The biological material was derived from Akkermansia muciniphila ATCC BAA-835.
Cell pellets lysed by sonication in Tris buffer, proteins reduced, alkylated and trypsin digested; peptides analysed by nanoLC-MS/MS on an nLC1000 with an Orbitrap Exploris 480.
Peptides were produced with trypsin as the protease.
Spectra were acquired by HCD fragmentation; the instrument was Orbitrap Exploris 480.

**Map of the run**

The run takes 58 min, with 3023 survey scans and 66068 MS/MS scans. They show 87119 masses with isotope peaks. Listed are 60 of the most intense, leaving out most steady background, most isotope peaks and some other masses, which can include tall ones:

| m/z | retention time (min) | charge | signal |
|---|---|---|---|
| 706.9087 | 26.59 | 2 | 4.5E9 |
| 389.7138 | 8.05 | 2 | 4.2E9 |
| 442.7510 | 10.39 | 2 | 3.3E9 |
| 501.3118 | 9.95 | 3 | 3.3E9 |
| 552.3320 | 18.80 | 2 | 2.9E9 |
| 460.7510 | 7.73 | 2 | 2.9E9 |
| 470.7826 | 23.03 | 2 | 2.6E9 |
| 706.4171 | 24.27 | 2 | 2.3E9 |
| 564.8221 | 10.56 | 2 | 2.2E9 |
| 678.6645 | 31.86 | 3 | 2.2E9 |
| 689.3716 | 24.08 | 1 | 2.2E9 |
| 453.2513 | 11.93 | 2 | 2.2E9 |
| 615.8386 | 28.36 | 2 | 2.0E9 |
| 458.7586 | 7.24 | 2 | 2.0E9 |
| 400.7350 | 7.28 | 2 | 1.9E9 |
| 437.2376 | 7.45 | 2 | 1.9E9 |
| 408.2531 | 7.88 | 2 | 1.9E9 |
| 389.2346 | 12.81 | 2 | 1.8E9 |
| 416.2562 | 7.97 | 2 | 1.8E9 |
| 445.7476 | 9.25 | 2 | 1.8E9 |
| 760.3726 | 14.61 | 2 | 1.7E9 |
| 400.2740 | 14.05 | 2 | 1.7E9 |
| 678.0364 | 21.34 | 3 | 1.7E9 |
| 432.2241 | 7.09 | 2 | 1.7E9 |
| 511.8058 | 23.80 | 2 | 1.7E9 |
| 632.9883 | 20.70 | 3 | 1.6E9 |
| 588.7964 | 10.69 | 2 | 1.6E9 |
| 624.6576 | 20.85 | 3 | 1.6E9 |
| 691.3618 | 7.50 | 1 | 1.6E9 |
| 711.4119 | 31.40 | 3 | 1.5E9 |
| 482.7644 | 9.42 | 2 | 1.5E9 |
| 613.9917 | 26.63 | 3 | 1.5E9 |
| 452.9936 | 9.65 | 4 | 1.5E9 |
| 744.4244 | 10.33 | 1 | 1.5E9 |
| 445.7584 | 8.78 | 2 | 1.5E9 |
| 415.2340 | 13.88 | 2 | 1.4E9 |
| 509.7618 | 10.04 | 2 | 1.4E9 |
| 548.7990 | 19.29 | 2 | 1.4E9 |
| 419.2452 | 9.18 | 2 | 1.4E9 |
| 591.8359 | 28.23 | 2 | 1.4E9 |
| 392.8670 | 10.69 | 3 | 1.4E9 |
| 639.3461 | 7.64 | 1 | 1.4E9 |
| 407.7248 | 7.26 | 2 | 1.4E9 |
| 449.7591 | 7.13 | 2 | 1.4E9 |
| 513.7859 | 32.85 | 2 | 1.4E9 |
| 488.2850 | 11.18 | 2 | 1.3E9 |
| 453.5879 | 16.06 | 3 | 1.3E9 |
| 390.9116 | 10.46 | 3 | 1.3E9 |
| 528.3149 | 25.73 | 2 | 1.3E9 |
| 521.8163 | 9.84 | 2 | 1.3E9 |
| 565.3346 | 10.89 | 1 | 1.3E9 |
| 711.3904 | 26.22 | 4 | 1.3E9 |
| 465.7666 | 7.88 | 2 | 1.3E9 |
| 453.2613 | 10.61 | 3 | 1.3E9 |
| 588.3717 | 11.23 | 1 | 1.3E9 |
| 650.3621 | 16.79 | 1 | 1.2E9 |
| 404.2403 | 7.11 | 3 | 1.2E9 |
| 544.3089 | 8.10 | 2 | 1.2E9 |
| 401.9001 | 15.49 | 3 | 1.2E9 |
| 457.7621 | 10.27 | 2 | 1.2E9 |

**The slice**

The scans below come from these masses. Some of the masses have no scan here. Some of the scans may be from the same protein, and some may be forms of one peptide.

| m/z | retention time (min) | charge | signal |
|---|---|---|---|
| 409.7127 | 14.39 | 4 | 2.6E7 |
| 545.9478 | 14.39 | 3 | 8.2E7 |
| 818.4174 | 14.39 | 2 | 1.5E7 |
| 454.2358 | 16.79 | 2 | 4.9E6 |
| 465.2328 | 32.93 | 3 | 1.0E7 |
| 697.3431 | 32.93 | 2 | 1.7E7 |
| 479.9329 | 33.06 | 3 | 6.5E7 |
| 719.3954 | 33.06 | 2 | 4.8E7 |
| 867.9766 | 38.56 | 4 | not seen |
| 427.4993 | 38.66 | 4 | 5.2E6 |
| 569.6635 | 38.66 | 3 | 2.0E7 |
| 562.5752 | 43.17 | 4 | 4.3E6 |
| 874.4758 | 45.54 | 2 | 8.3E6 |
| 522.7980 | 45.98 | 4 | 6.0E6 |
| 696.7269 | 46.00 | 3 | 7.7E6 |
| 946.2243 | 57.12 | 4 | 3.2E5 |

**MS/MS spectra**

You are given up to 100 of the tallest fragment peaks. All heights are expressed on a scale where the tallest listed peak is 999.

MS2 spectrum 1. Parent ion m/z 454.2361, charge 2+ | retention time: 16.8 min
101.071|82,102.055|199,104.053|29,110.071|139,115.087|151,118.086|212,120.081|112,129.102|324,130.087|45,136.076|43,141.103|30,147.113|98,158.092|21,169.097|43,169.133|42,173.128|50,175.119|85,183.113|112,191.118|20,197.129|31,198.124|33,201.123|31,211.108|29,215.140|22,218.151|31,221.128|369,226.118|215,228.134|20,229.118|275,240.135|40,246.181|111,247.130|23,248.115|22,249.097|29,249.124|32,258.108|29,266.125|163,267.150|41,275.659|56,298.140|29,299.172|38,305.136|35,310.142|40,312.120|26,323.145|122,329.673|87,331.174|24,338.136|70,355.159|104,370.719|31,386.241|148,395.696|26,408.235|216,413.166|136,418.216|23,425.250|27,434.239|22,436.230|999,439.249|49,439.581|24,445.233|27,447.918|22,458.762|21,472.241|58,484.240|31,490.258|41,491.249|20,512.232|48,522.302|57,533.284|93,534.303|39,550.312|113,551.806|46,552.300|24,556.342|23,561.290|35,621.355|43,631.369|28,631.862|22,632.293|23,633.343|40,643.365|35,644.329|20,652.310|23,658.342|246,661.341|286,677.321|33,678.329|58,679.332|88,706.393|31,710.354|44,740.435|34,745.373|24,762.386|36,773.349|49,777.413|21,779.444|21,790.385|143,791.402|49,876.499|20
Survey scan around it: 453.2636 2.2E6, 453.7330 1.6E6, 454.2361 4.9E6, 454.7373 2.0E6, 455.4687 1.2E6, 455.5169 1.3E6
What each peak is:
* 147.113 = y1
* 246.181 = y2
* 490.258 = y4
* 561.290 = y5
* 658.342 = y6
* 329.673 = y6^2
* 249.124 = b2
* 129.102 = y1-H2O
* 130.087 = y1-NH3
* 472.241 = y4-H2O
* 221.128 = a2
* 102.055 = imm(E)
* 120.081 = imm(F)
Ranked matches:
1. TFPAEDVK isolated at M+1 0.75
Source protein: Pyridoxal phosphate homeostasis protein (Amuc_1763, B2UMM5), if the peptide is right

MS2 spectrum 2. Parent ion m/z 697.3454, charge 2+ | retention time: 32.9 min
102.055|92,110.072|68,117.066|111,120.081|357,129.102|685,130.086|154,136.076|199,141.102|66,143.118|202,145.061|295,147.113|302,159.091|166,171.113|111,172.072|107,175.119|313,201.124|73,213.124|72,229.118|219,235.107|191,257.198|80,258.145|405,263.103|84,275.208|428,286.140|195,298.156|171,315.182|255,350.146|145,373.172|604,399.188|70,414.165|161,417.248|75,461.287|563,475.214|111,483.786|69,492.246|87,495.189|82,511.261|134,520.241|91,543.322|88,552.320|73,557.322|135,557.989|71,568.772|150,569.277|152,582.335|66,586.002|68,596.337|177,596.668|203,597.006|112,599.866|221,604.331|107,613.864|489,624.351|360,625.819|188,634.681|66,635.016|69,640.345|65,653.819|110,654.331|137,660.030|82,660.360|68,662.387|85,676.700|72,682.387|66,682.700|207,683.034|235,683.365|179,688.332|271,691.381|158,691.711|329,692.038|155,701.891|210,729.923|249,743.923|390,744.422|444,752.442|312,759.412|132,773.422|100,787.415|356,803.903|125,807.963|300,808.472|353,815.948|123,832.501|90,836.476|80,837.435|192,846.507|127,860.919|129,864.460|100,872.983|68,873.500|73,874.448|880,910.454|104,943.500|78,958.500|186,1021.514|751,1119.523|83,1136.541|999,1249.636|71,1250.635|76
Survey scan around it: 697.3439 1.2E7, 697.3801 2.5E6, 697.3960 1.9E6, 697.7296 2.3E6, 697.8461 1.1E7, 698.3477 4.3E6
What each peak is:
* 147.113 = y1
* 275.208 = y2
* 461.287 = y3
* 624.351 = y4
* 787.415 = y5
* 874.448 = y6
* 1021.514 = y7
* 511.261 = y7^2
* 1136.541 = y8
* 568.772 = y8^2
* 1249.636 = y9
* 145.061 = b2
* 258.145 = b3
* 373.172 = b4
* 520.241 = b5
* 129.102 = y1-H2O
* 130.086 = y1-NH3
* 257.198 = y2-H2O
* 1119.523 = y8-NH3
* 117.066 = a2
* 492.246 = a5
* 688.332 = parent-H2O^2
* 286.140 = int(GLD)
* 414.165 = int(SYY)
* 120.081 = imm(F)
* 136.076 = imm(Y)
* 159.091 = imm(W)
* 569.277 = y8^2 isotope
* 1250.635 = y9 isotope
Ranked matches:
1. SGLDFSYYWKK 0.99
Source protein: Glycosyl transferase family 2 (Amuc_0754, B2UQ55)

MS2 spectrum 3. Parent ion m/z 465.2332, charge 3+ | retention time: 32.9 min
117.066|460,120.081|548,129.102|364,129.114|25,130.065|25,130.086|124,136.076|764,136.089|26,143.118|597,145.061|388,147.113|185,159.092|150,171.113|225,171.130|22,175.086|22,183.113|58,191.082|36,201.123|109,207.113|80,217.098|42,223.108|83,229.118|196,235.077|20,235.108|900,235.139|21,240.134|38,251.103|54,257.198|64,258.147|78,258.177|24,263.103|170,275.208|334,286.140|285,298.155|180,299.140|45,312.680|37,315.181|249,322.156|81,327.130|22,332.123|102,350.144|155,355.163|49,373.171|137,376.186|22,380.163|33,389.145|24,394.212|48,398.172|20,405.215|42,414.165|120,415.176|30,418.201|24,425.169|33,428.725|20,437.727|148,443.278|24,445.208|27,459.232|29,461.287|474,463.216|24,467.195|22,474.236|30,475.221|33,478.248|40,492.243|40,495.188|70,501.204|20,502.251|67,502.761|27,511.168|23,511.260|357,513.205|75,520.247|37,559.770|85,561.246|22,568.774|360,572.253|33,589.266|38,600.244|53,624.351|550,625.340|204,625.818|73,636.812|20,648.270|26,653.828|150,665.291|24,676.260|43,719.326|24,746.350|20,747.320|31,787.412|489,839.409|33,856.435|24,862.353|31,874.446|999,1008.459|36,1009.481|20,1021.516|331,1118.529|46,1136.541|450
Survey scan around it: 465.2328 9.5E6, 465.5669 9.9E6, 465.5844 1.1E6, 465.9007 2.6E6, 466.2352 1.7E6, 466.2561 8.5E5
The same neutral mass as scan 2, in a different charge state and at about the same time. The peaks in common include that scan's y3, y4, y5, y6, y7, y7^2, y8 and y8^2.
What each peak is:
* 147.113 = y1
* 275.208 = y2
* 461.287 = y3
* 624.351 = y4
* 312.680 = y4^2
* 787.412 = y5
* 394.212 = y5^2
* 874.446 = y6
* 437.727 = y6^2
* 1021.516 = y7
* 511.260 = y7^2
* 1136.541 = y8
* 568.774 = y8^2
* 653.828 = y10^2
* 145.061 = b2
* 258.147 = b3
* 373.171 = b4
* 129.102 = y1-H2O
* 130.086 = y1-NH3
* 257.198 = y2-H2O
* 443.278 = y3-H2O
* 856.435 = y6-H2O
* 428.725 = y6-H2O^2
* 502.251 = y7-H2O^2
* 1118.529 = y8-H2O
* 559.770 = y8-H2O^2
* 240.134 = b3-H2O
* 355.163 = b4-H2O
* 589.266 = b6-H2O
* 117.066 = a2
* 459.232 = parent-H2O^3
* 143.118 = int(GL-CO)
* 171.113 = int(GL)
* 201.123 = int(LD-CO)
* 207.113 = int(FS-CO)
* 217.098 = int(FS-H2O)
* 223.108 = int(SY-CO)
* 229.118 = int(LD)
* 235.108 = int(FS)
* 251.103 = int(SY)
* 263.103 = int(DF)
* 286.140 = int(GLD)
* 315.181 = int(WK)
* 376.186 = int(LDF)
* 380.163 = int(FSY-H2O)
* 398.172 = int(FSY)
* 414.165 = int(SYY)
* 463.216 = int(LDFS)
* 478.248 = int(YWK)
* 600.244 = int(SYYW)
* 120.081 = imm(F)
* 136.076 = imm(Y)
* 159.092 = imm(W)
Ranked matches:
1. SGLDFSYYWKK 0.99
Source protein: Glycosyl transferase family 2 (Amuc_0754, B2UQ55)

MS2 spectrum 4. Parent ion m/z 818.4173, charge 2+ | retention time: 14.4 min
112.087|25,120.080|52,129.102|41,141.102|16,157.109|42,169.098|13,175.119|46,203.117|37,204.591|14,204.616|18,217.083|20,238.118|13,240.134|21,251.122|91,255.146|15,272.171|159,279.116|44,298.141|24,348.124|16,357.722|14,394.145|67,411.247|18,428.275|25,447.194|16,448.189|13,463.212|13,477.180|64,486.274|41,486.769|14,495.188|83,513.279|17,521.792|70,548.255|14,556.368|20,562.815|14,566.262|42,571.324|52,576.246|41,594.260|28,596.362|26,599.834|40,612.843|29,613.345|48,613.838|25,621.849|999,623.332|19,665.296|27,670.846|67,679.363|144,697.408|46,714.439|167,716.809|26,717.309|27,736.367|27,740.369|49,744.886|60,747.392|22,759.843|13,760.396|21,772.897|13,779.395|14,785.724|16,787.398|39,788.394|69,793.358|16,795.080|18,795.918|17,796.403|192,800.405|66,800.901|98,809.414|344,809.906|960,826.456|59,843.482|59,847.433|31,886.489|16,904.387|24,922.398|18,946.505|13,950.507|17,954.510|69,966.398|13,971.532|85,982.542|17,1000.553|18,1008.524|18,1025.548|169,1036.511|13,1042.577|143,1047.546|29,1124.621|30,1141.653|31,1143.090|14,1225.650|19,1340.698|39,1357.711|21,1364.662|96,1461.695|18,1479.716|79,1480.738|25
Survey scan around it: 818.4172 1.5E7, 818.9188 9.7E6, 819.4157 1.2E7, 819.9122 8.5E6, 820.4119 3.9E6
What each peak is:
* 175.119 = y1
* 272.171 = y2
* 428.275 = y3
* 556.368 = y4
* 714.439 = y6
* 843.482 = y7
* 971.532 = y8
* 486.274 = y8^2
* 1042.577 = y9
* 521.792 = y9^2
* 1141.653 = y10
* 571.324 = y10^2
* 621.849 = y11^2
* 1357.711 = y12
* 679.363 = y12^2
* 744.886 = y13^2
* 279.116 = b2
* 394.145 = b3
* 495.188 = b4
* 594.260 = b5
* 665.296 = b6
* 793.358 = b7
* 922.398 = b8
* 1364.662 = b12
* 1461.695 = b13
* 157.109 = y1-H2O
* 255.146 = y2-NH3
* 411.247 = y3-NH3
* 596.362 = y5-NH3
* 697.408 = y6-NH3
* 826.456 = y7-NH3
* 954.510 = y8-NH3
* 1025.548 = y9-NH3
* 513.279 = y9-NH3^2
* 1124.621 = y10-NH3
* 562.815 = y10-NH3^2
* 1225.650 = y11-NH3
* 612.843 = y11-H2O^2
* 613.345 = y11-NH3^2
* 1340.698 = y12-NH3
* 670.846 = y12-NH3^2
* 736.367 = y13-NH3^2
* 477.180 = b4-H2O
* 576.246 = b5-H2O
* 904.387 = b8-H2O
* 251.122 = a2
* 566.262 = a5
* 809.414 = parent-H2O^2
* 809.906 = parent-NH3^2
* 217.083 = int(DT)
* 348.124 = int(MDT)
* 447.194 = int(MDTV)
* 112.087 = imm(R-NH3)
* 120.080 = imm(F)
Ranked matches:
1. FMDTVAQETGKRPR 0.99
Source protein: Pyridoxal phosphate homeostasis protein (Amuc_1763, B2UMM5)

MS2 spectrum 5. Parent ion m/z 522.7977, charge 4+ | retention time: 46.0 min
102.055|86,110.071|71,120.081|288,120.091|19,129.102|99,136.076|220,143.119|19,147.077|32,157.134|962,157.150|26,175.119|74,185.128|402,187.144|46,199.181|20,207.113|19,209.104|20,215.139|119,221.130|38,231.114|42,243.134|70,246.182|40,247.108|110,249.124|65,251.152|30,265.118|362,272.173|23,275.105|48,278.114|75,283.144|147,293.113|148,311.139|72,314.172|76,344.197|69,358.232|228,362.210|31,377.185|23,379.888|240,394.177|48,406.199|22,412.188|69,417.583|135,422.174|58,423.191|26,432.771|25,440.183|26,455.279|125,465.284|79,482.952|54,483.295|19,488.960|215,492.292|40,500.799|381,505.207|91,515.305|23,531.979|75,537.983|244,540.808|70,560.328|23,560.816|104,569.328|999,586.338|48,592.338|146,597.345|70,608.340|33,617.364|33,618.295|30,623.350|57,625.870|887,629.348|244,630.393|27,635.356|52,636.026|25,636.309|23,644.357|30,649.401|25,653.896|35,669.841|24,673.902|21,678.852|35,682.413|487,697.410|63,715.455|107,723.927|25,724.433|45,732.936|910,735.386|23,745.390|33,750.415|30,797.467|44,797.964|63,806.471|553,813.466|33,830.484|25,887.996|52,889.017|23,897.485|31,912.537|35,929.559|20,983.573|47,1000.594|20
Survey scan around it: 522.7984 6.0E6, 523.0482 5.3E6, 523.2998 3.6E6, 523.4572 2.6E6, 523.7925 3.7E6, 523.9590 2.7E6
What each peak is:
* 175.119 = y1
* 715.455 = y6
* 358.232 = y6^2
* 830.484 = y7
* 929.559 = y8
* 465.284 = y8^2
* 1000.594 = y9
* 500.799 = y9^2
* 569.328 = y10^2
* 379.888 = y10^3
* 625.870 = y11^2
* 417.583 = y11^3
* 682.413 = y12^2
* 455.279 = y12^3
* 732.936 = y13^2
* 488.960 = y13^3
* 806.471 = y14^2
* 537.983 = y14^3
* 887.996 = y15^2
* 592.338 = y15^3
* 635.356 = y16^3
* 185.128 = b2
* 314.172 = b3
* 813.466 = y7-NH3
* 983.573 = y9-NH3
* 560.328 = y10-H2O^2
* 560.816 = y10-NH3^2
* 673.902 = y12-NH3^2
* 723.927 = y13-H2O^2
* 797.467 = y14-H2O^2
* 797.964 = y14-NH3^2
* 157.134 = a2
* 187.144 = int(TL-CO)
* 209.104 = int(HA)
* 215.139 = int(TL)
* 221.130 = int(FT-CO)
* 231.114 = int(FT-H2O)
* 243.134 = int(LE)
* 249.124 = int(FT)
* 251.152 = int(IH)
* 265.118 = int(EY-CO)
* 275.105 = int(EY-H2O)
* 283.144 = int(YF-CO)
* 293.113 = int(EY)
* 311.139 = int(YF)
* 344.197 = int(FTL-H2O)
* 362.210 = int(FTL)
* 394.177 = int(YFT-H2O)
* 406.199 = int(LEY)
* 412.188 = int(YFT)
* 422.174 = int(EYF-H2O)
* 440.183 = int(EYF)
* 102.055 = imm(E)
* 110.071 = imm(H)
* 120.081 = imm(F)
* 136.076 = imm(Y)
Ranked matches:
1. ALEYFTLIHAVDSLRLAR 0.99
Source protein: Pyridoxal phosphate homeostasis protein (Amuc_1763, B2UMM5)

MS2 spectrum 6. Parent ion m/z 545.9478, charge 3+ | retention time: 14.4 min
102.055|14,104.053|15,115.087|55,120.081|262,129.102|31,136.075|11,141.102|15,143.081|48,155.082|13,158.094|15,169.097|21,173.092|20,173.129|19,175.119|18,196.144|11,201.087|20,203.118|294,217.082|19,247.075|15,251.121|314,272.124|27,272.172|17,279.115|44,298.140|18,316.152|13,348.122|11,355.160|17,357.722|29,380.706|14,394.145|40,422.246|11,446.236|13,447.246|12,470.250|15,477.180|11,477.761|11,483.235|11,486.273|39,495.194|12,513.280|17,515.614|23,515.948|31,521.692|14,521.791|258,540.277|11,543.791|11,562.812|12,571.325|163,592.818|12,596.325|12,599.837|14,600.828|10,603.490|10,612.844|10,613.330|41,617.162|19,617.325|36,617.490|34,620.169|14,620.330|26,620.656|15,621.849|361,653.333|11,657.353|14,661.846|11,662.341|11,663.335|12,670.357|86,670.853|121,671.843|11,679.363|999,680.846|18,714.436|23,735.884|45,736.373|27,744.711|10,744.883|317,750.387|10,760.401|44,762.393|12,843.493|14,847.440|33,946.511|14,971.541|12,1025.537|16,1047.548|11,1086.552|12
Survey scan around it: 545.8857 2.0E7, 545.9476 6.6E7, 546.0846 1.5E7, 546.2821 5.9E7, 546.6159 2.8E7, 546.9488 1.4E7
The same neutral mass as scan 4, at another charge and at about the same time. Shared peaks include scan 4's y6, y8, y8^2, y9^2, y10^2, y11^2, y12^2 and y13^2.
What each peak is:
* 175.119 = y1
* 272.172 = y2
* 714.436 = y6
* 357.722 = y6^2
* 422.246 = y7^2
* 971.541 = y8
* 486.273 = y8^2
* 521.791 = y9^2
* 571.325 = y10^2
* 621.849 = y11^2
* 679.363 = y12^2
* 744.883 = y13^2
* 279.115 = b2
* 394.145 = b3
* 495.194 = b4
* 158.094 = y1-NH3
* 477.761 = y8-NH3^2
* 513.280 = y9-NH3^2
* 562.812 = y10-NH3^2
* 612.844 = y11-H2O^2
* 613.330 = y11-NH3^2
* 670.357 = y12-H2O^2
* 670.853 = y12-NH3^2
* 735.884 = y13-H2O^2
* 736.373 = y13-NH3^2
* 477.180 = b4-H2O
* 251.121 = a2
* 540.277 = parent-NH3^3
* 217.082 = int(DT)
* 247.075 = int(MD)
* 298.140 = int(DTV-H2O)
* 316.152 = int(DTV)
* 348.122 = int(MDT)
* 102.055 = imm(E)
* 104.053 = imm(M)
* 120.081 = imm(F)
Ranked matches:
1. FMDTVAQETGKRPR 0.99
Source protein: Pyridoxal phosphate homeostasis protein (Amuc_1763, B2UMM5)
Likely interfering peptide: AAEAPAADQPKQEKEITVSPEQMKK (5+), giving b2 143.081, b3 272.124, y6 760.401, y7 847.440, y9 1047.548

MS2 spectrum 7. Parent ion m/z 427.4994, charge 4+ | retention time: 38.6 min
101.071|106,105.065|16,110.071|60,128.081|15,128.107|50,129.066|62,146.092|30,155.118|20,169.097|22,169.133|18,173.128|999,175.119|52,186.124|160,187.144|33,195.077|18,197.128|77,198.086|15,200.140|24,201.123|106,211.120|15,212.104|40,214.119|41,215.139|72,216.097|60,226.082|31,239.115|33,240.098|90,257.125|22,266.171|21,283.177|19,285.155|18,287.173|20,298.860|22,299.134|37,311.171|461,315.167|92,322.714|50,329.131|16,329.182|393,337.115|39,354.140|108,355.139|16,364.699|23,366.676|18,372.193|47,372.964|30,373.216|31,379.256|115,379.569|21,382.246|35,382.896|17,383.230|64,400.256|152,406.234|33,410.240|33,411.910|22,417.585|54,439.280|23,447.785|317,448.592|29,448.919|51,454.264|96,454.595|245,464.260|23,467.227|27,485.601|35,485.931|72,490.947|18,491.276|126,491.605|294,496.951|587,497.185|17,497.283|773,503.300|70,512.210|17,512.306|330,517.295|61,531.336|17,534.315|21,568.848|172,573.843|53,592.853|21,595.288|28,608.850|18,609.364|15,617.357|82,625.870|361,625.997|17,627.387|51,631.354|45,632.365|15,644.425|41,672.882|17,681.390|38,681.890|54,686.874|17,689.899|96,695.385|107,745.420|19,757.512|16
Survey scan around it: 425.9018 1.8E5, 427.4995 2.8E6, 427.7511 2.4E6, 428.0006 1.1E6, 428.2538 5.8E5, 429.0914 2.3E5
What each peak is:
* 175.119 = y1
* 531.336 = y4
* 266.171 = y4^2
* 644.425 = y5
* 322.714 = y5^2
* 379.256 = y6^2
* 447.785 = y7^2
* 298.860 = y7^3
* 512.306 = y8^2
* 568.848 = y9^2
* 379.569 = y9^3
* 625.870 = y10^2
* 417.585 = y10^3
* 689.899 = y11^2
* 201.123 = b2
* 329.182 = b3
* 627.387 = y5-NH3
* 503.300 = y8-H2O^2
* 617.357 = y10-NH3^2
* 681.390 = y11-NH3^2
* 745.420 = y12-NH3^2
* 311.171 = b3-H2O
* 467.227 = b8-NH3^2
* 173.128 = a2
* 257.125 = int(QQ)
* 101.071 = imm(Q)
* 110.071 = imm(H)
* 681.890 = y11-NH3^2 isotope
Ranked matches:
1. SIQQNLEHILSRIR 0.99
Source protein: Pyridoxal phosphate homeostasis protein (Amuc_1763, B2UMM5)

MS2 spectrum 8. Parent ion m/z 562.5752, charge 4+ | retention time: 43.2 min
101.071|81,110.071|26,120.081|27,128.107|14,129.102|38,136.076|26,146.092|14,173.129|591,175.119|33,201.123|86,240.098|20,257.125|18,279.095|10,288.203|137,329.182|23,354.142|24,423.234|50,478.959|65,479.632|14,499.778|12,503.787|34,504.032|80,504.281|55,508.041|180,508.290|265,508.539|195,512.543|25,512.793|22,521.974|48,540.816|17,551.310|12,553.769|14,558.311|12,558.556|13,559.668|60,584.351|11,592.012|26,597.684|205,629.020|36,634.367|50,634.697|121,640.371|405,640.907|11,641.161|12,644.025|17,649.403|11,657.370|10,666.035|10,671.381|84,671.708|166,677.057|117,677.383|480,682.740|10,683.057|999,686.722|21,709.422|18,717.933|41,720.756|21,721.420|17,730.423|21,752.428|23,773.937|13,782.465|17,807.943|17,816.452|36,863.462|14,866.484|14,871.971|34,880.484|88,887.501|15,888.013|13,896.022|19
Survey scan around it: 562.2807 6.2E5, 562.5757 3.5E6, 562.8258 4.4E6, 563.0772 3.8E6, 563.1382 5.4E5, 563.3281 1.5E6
Relative to scan 7, this peptide measures about 540.30 Da heavier. The peaks in common include that scan's b2, b3 and y1. Shifted by that mass, divided by the ion's charge: that scan's y6^2 to 649.403 (y11^2 here), y7^2 to 717.933 (y12^2 here), y7^3 to 478.959 (y12^3 here), y8^2 to 782.465 (y13^2 here), y9^3 to 559.668 (y14^3 here).
What each peak is:
* 175.119 = y1
* 288.203 = y2
* 649.403 = y11^2
* 717.933 = y12^2
* 478.959 = y12^3
* 782.465 = y13^2
* 521.974 = y13^3
* 559.668 = y14^3
* 896.022 = y15^2
* 597.684 = y15^3
* 640.371 = y16^3
* 683.057 = y17^3
* 512.543 = y17^4
* 720.756 = y18^3
* 540.816 = y18^4
* 201.123 = b2
* 329.182 = b3
* 584.351 = y10-NH3^2
* 709.422 = y12-NH3^2
* 773.937 = y13-NH3^2
* 887.501 = y15-NH3^2
* 173.129 = a2
* 558.311 = parent-NH3^4
* 257.125 = int(QQ)
* 101.071 = imm(Q)
* 110.071 = imm(H)
* 512.793 = y17^4 isotope
Ranked matches:
1. SIQQNLEHILSRIRAAELR 0.99
Source protein: Pyridoxal phosphate homeostasis protein (Amuc_1763, B2UMM5)

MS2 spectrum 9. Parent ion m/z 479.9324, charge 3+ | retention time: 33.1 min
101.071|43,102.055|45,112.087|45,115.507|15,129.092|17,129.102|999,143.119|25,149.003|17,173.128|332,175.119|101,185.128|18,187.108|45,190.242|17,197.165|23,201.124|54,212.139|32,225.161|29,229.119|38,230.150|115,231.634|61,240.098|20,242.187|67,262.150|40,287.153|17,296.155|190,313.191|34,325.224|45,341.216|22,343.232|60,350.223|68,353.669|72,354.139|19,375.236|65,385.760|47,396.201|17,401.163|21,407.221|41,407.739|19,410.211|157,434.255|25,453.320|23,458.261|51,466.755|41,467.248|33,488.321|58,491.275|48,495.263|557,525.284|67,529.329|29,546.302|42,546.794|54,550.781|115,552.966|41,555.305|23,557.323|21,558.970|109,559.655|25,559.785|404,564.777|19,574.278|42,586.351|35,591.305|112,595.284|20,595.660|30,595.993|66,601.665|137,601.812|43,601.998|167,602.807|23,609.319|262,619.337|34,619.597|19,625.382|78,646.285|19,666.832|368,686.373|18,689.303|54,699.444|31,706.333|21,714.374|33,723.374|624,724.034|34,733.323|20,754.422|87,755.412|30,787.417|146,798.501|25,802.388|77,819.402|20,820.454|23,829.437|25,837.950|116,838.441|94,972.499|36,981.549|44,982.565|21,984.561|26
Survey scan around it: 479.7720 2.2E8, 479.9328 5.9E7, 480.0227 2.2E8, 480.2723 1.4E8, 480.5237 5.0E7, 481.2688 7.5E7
Relative to scan 7, the neutral mass is about 269.19 Da lighter. Shared peaks include that scan's b2 and y1. Moved by the same mass, divided by the ion's charge: scan 7's y4 to 262.150 (y2 here), y5 to 375.236 (y3 here), y7^2 to 313.191 (y5^2 here), y9^2 to 434.255 (y7^2 here), y10^2 to 491.275 (y8^2 here).
What each peak is:
* 175.119 = y1
* 262.150 = y2
* 375.236 = y3
* 488.321 = y4
* 625.382 = y5
* 313.191 = y5^2
* 754.422 = y6
* 434.255 = y7^2
* 981.549 = y8
* 491.275 = y8^2
* 555.305 = y9^2
* 619.337 = y10^2
* 201.124 = b2
* 546.302 = y9-H2O^2
* 546.794 = y9-NH3^2
* 173.128 = a2
* 101.071 = imm(Q)
* 102.055 = imm(E)
* 112.087 = imm(R-NH3)
Ranked matches:
1. SIQQNLEHILSR 0.90
Source protein: Pyridoxal phosphate homeostasis protein (Amuc_1763, B2UMM5)
Likely interfering peptide: LKTKLDVEGILDEMRR (4+), giving b2 242.187, b3 343.232, y4 591.305, b6 699.444, y5 706.333

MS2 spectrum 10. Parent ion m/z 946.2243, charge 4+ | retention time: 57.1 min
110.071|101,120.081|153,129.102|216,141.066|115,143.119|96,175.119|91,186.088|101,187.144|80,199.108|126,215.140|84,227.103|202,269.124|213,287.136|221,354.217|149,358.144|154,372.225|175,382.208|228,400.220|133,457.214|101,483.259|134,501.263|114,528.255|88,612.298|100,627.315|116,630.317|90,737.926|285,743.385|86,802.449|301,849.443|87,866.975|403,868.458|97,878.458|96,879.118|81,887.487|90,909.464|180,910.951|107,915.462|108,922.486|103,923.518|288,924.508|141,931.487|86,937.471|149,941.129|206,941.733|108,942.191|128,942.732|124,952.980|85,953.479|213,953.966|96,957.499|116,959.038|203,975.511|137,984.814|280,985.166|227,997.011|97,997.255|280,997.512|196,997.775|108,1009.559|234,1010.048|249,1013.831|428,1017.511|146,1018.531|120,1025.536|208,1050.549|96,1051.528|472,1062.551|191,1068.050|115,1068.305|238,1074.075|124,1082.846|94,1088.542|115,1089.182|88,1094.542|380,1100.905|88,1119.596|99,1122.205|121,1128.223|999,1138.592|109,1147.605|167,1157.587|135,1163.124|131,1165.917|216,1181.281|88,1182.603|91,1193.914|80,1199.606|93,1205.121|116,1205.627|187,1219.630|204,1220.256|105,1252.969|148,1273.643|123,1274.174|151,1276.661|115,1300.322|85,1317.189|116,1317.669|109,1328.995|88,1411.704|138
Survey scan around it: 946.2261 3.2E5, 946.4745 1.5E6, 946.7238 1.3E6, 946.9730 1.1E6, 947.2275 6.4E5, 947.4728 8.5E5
What each peak is:
* 175.119 = y1
* 737.926 = y15^2
* 802.449 = y16^2
* 866.975 = y17^2
* 923.518 = y18^2
* 959.038 = y19^2
* 1009.559 = y20^2
* 1074.075 = y21^2
* 1147.605 = y22^2
* 1205.121 = y23^2
* 1273.643 = y24^2
* 849.443 = y24^3
* 1317.189 = y25^2
* 878.458 = y25^3
* 941.129 = y27^3
* 984.814 = y28^3
* 1013.831 = y29^3
* 1051.528 = y30^3
* 1094.542 = y31^3
* 1128.223 = y32^3
* 1165.917 = y33^3
* 1199.606 = y34^3
* 186.088 = b3
* 287.136 = b4
* 400.220 = b5
* 501.263 = b6
* 630.317 = b7
* 743.385 = b8
* 1138.592 = y22-H2O^2
* 269.124 = b4-H2O
* 382.208 = b5-H2O
* 483.259 = b6-H2O
* 612.298 = b7-H2O
* 372.225 = a5
* 941.733 = parent-H2O^4
* 187.144 = int(TL-CO)
* 215.140 = int(TL)
* 110.071 = imm(H)
* 120.081 = imm(F)
* 1205.627 = y23^2 isotope
Ranked matches:
1. GGATLTELSMGMSHDFETAIEEGATLVRVGTAIFGGR 0.99
Source protein: Pyridoxal phosphate homeostasis protein (Amuc_1763, B2UMM5)

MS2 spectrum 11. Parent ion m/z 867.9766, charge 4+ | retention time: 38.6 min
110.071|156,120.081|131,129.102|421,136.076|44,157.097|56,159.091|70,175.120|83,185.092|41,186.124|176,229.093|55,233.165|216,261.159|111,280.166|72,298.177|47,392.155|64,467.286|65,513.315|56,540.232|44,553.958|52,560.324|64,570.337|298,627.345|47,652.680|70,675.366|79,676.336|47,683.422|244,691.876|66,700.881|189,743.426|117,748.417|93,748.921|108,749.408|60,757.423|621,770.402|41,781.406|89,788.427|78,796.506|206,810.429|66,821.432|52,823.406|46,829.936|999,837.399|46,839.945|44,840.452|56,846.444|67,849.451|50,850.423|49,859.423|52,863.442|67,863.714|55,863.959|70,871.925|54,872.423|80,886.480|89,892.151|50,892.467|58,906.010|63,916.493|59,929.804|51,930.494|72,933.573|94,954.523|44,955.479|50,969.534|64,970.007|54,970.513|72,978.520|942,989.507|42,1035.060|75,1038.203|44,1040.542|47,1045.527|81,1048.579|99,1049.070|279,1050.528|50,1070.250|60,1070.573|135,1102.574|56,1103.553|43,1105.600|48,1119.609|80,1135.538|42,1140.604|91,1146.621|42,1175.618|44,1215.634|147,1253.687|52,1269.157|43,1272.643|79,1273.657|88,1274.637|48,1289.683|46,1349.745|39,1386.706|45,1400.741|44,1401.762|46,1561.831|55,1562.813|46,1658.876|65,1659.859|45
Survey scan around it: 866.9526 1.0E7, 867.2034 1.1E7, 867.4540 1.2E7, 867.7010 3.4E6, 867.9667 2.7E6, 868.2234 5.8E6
What each peak is:
* 175.120 = y1
* 513.315 = y4
* 570.337 = y5
* 683.422 = y6
* 796.506 = y7
* 933.573 = y8
* 467.286 = y8^2
* 560.324 = y9^2
* 1349.745 = y11
* 675.366 = y11^2
* 1561.831 = y13
* 781.406 = y13^2
* 1658.876 = y14
* 829.936 = y14^2
* 886.480 = y15^2
* 978.520 = y17^2
* 652.680 = y17^3
* 1035.060 = y18^2
* 1070.250 = y29^3
* 261.159 = b2
* 788.427 = b7
* 916.493 = b8
* 1045.527 = b9
* 1102.574 = b10
* 1215.634 = b11
* 1272.643 = b12
* 1400.741 = b13
* 700.881 = b13^2
* 757.423 = b14^2
* 849.451 = b16^2
* 906.010 = b17^2
* 954.523 = b18^2
* 1175.618 = b22^2
* 821.432 = y14-NH3^2
* 969.534 = y17-H2O^2
* 970.007 = y17-NH3^2
* 691.876 = b13-H2O^2
* 748.417 = b14-H2O^2
* 748.921 = b14-NH3^2
* 840.452 = b16-H2O^2
* 233.165 = a2
* 863.714 = parent-NH3^4
* 157.097 = int(PS-CO)
* 185.092 = int(PS)
* 186.124 = int(GK)
* 280.166 = int(IPS-H2O)
* 298.177 = int(IPS)
* 540.232 = int(PPDTE)
* 110.071 = imm(H)
* 120.081 = imm(F)
* 159.091 = imm(W)
* 863.959 = parent-NH3^4 isotope
* 970.513 = y17-NH3^2 isotope
* 1273.657 = b12 isotope
Ranked matches:
1. IFGENKVQEGLGKIPSLPPDTEWHLIGPLQR 0.99
Source protein: Pyridoxal phosphate homeostasis protein (Amuc_1763, B2UMM5)

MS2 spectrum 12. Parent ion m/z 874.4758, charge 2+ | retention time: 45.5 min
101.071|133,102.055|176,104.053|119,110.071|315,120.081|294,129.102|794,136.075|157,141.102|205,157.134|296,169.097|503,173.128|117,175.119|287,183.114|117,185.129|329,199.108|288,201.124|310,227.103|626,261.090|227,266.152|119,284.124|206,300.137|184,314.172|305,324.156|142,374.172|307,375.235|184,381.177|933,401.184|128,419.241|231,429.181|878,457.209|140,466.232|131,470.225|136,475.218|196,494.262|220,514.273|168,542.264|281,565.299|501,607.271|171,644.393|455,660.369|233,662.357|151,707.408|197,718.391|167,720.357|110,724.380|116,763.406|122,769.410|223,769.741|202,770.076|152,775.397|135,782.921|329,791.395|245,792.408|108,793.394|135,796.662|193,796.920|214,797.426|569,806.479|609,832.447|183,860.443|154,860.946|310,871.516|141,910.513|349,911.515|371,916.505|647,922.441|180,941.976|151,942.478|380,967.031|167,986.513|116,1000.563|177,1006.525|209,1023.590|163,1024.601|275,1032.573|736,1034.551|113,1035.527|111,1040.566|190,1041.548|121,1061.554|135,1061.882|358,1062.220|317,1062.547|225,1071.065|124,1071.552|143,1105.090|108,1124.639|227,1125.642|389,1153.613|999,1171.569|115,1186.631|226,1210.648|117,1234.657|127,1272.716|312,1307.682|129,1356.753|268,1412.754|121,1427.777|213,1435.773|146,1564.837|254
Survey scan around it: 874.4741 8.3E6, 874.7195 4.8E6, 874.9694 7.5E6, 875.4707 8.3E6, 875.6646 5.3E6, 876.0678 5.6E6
Compared with scan 5, this peptide measures about 340.22 Da lighter. Recurring here: scan 5's b2, b3 and y1. Shifted by that mass: scan 5's y6 to 375.235 (y3 here), y9 to 660.369 (y6 here).
What each peak is:
* 175.119 = y1
* 375.235 = y3
* 660.369 = y6
* 797.426 = y7
* 910.513 = y8
* 1023.590 = y9
* 1124.639 = y10
* 185.129 = b2
* 314.172 = b3
* 157.134 = a2
* 102.055 = imm(E)
* 110.071 = imm(H)
* 120.081 = imm(F)
* 136.075 = imm(Y)
* 911.515 = y8 isotope
Ranked matches:
1. ALEYFTLIHAVDSLR 0.90
Source protein: Pyridoxal phosphate homeostasis protein (Amuc_1763, B2UMM5)
Likely interfering peptide: KLPPEAAVPEPPADIPAMEIPEFTPAVHAGLWENLPKPFR (5+), giving y3 419.241, y5 644.393, b7 707.408, b8 806.479, y7 871.516, y8 1000.563, b10 1032.573, y9 1186.631, y12 1427.777, y13 1564.837

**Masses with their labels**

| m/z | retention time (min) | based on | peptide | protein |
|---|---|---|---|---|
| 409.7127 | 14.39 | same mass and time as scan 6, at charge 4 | FMDTVAQETGKRPR | Pyridoxal phosphate homeostasis protein (B2UMM5) |
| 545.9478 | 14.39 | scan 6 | FMDTVAQETGKRPR | Pyridoxal phosphate homeostasis protein (B2UMM5) |
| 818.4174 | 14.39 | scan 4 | FMDTVAQETGKRPR | Pyridoxal phosphate homeostasis protein (B2UMM5) |
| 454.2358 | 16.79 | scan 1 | TFPAEDVK isolated at M+1 (uncertain) | Pyridoxal phosphate homeostasis protein (B2UMM5), if the peptide is right |
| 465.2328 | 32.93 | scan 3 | SGLDFSYYWKK | Glycosyl transferase family 2 (B2UQ55) |
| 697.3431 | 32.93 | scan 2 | SGLDFSYYWKK | Glycosyl transferase family 2 (B2UQ55) |
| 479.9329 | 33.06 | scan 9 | SIQQNLEHILSR | Pyridoxal phosphate homeostasis protein (B2UMM5) |
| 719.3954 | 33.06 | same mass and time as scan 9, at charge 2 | SIQQNLEHILSR | Pyridoxal phosphate homeostasis protein (B2UMM5) |
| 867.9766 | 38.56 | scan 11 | IFGENKVQEGLGKIPSLPPDTEWHLIGPLQR | Pyridoxal phosphate homeostasis protein (B2UMM5) |
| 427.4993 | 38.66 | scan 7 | SIQQNLEHILSRIR | Pyridoxal phosphate homeostasis protein (B2UMM5) |
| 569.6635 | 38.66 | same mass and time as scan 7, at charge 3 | SIQQNLEHILSRIR | Pyridoxal phosphate homeostasis protein (B2UMM5) |
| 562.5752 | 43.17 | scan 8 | SIQQNLEHILSRIRAAELR | Pyridoxal phosphate homeostasis protein (B2UMM5) |
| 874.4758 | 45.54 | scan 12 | ALEYFTLIHAVDSLR | Pyridoxal phosphate homeostasis protein (B2UMM5) |
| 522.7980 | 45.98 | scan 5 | ALEYFTLIHAVDSLRLAR | Pyridoxal phosphate homeostasis protein (B2UMM5) |
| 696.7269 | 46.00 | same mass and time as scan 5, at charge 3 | ALEYFTLIHAVDSLRLAR | Pyridoxal phosphate homeostasis protein (B2UMM5) |
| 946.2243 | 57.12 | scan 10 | GGATLTELSMGMSHDFETAIEEGATLVRVGTAIFGGR | Pyridoxal phosphate homeostasis protein (B2UMM5) |

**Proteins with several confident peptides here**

- Scans 4, 5, 6, 7, 8, 9, 10, 11 and 12: 8 peptides of Pyridoxal phosphate homeostasis protein (Amuc_1763, B2UMM5). These scans cover residues 2-20, 52-82, 88-119 and 189-225 of its 231 residues. Scan 1 may belong here too.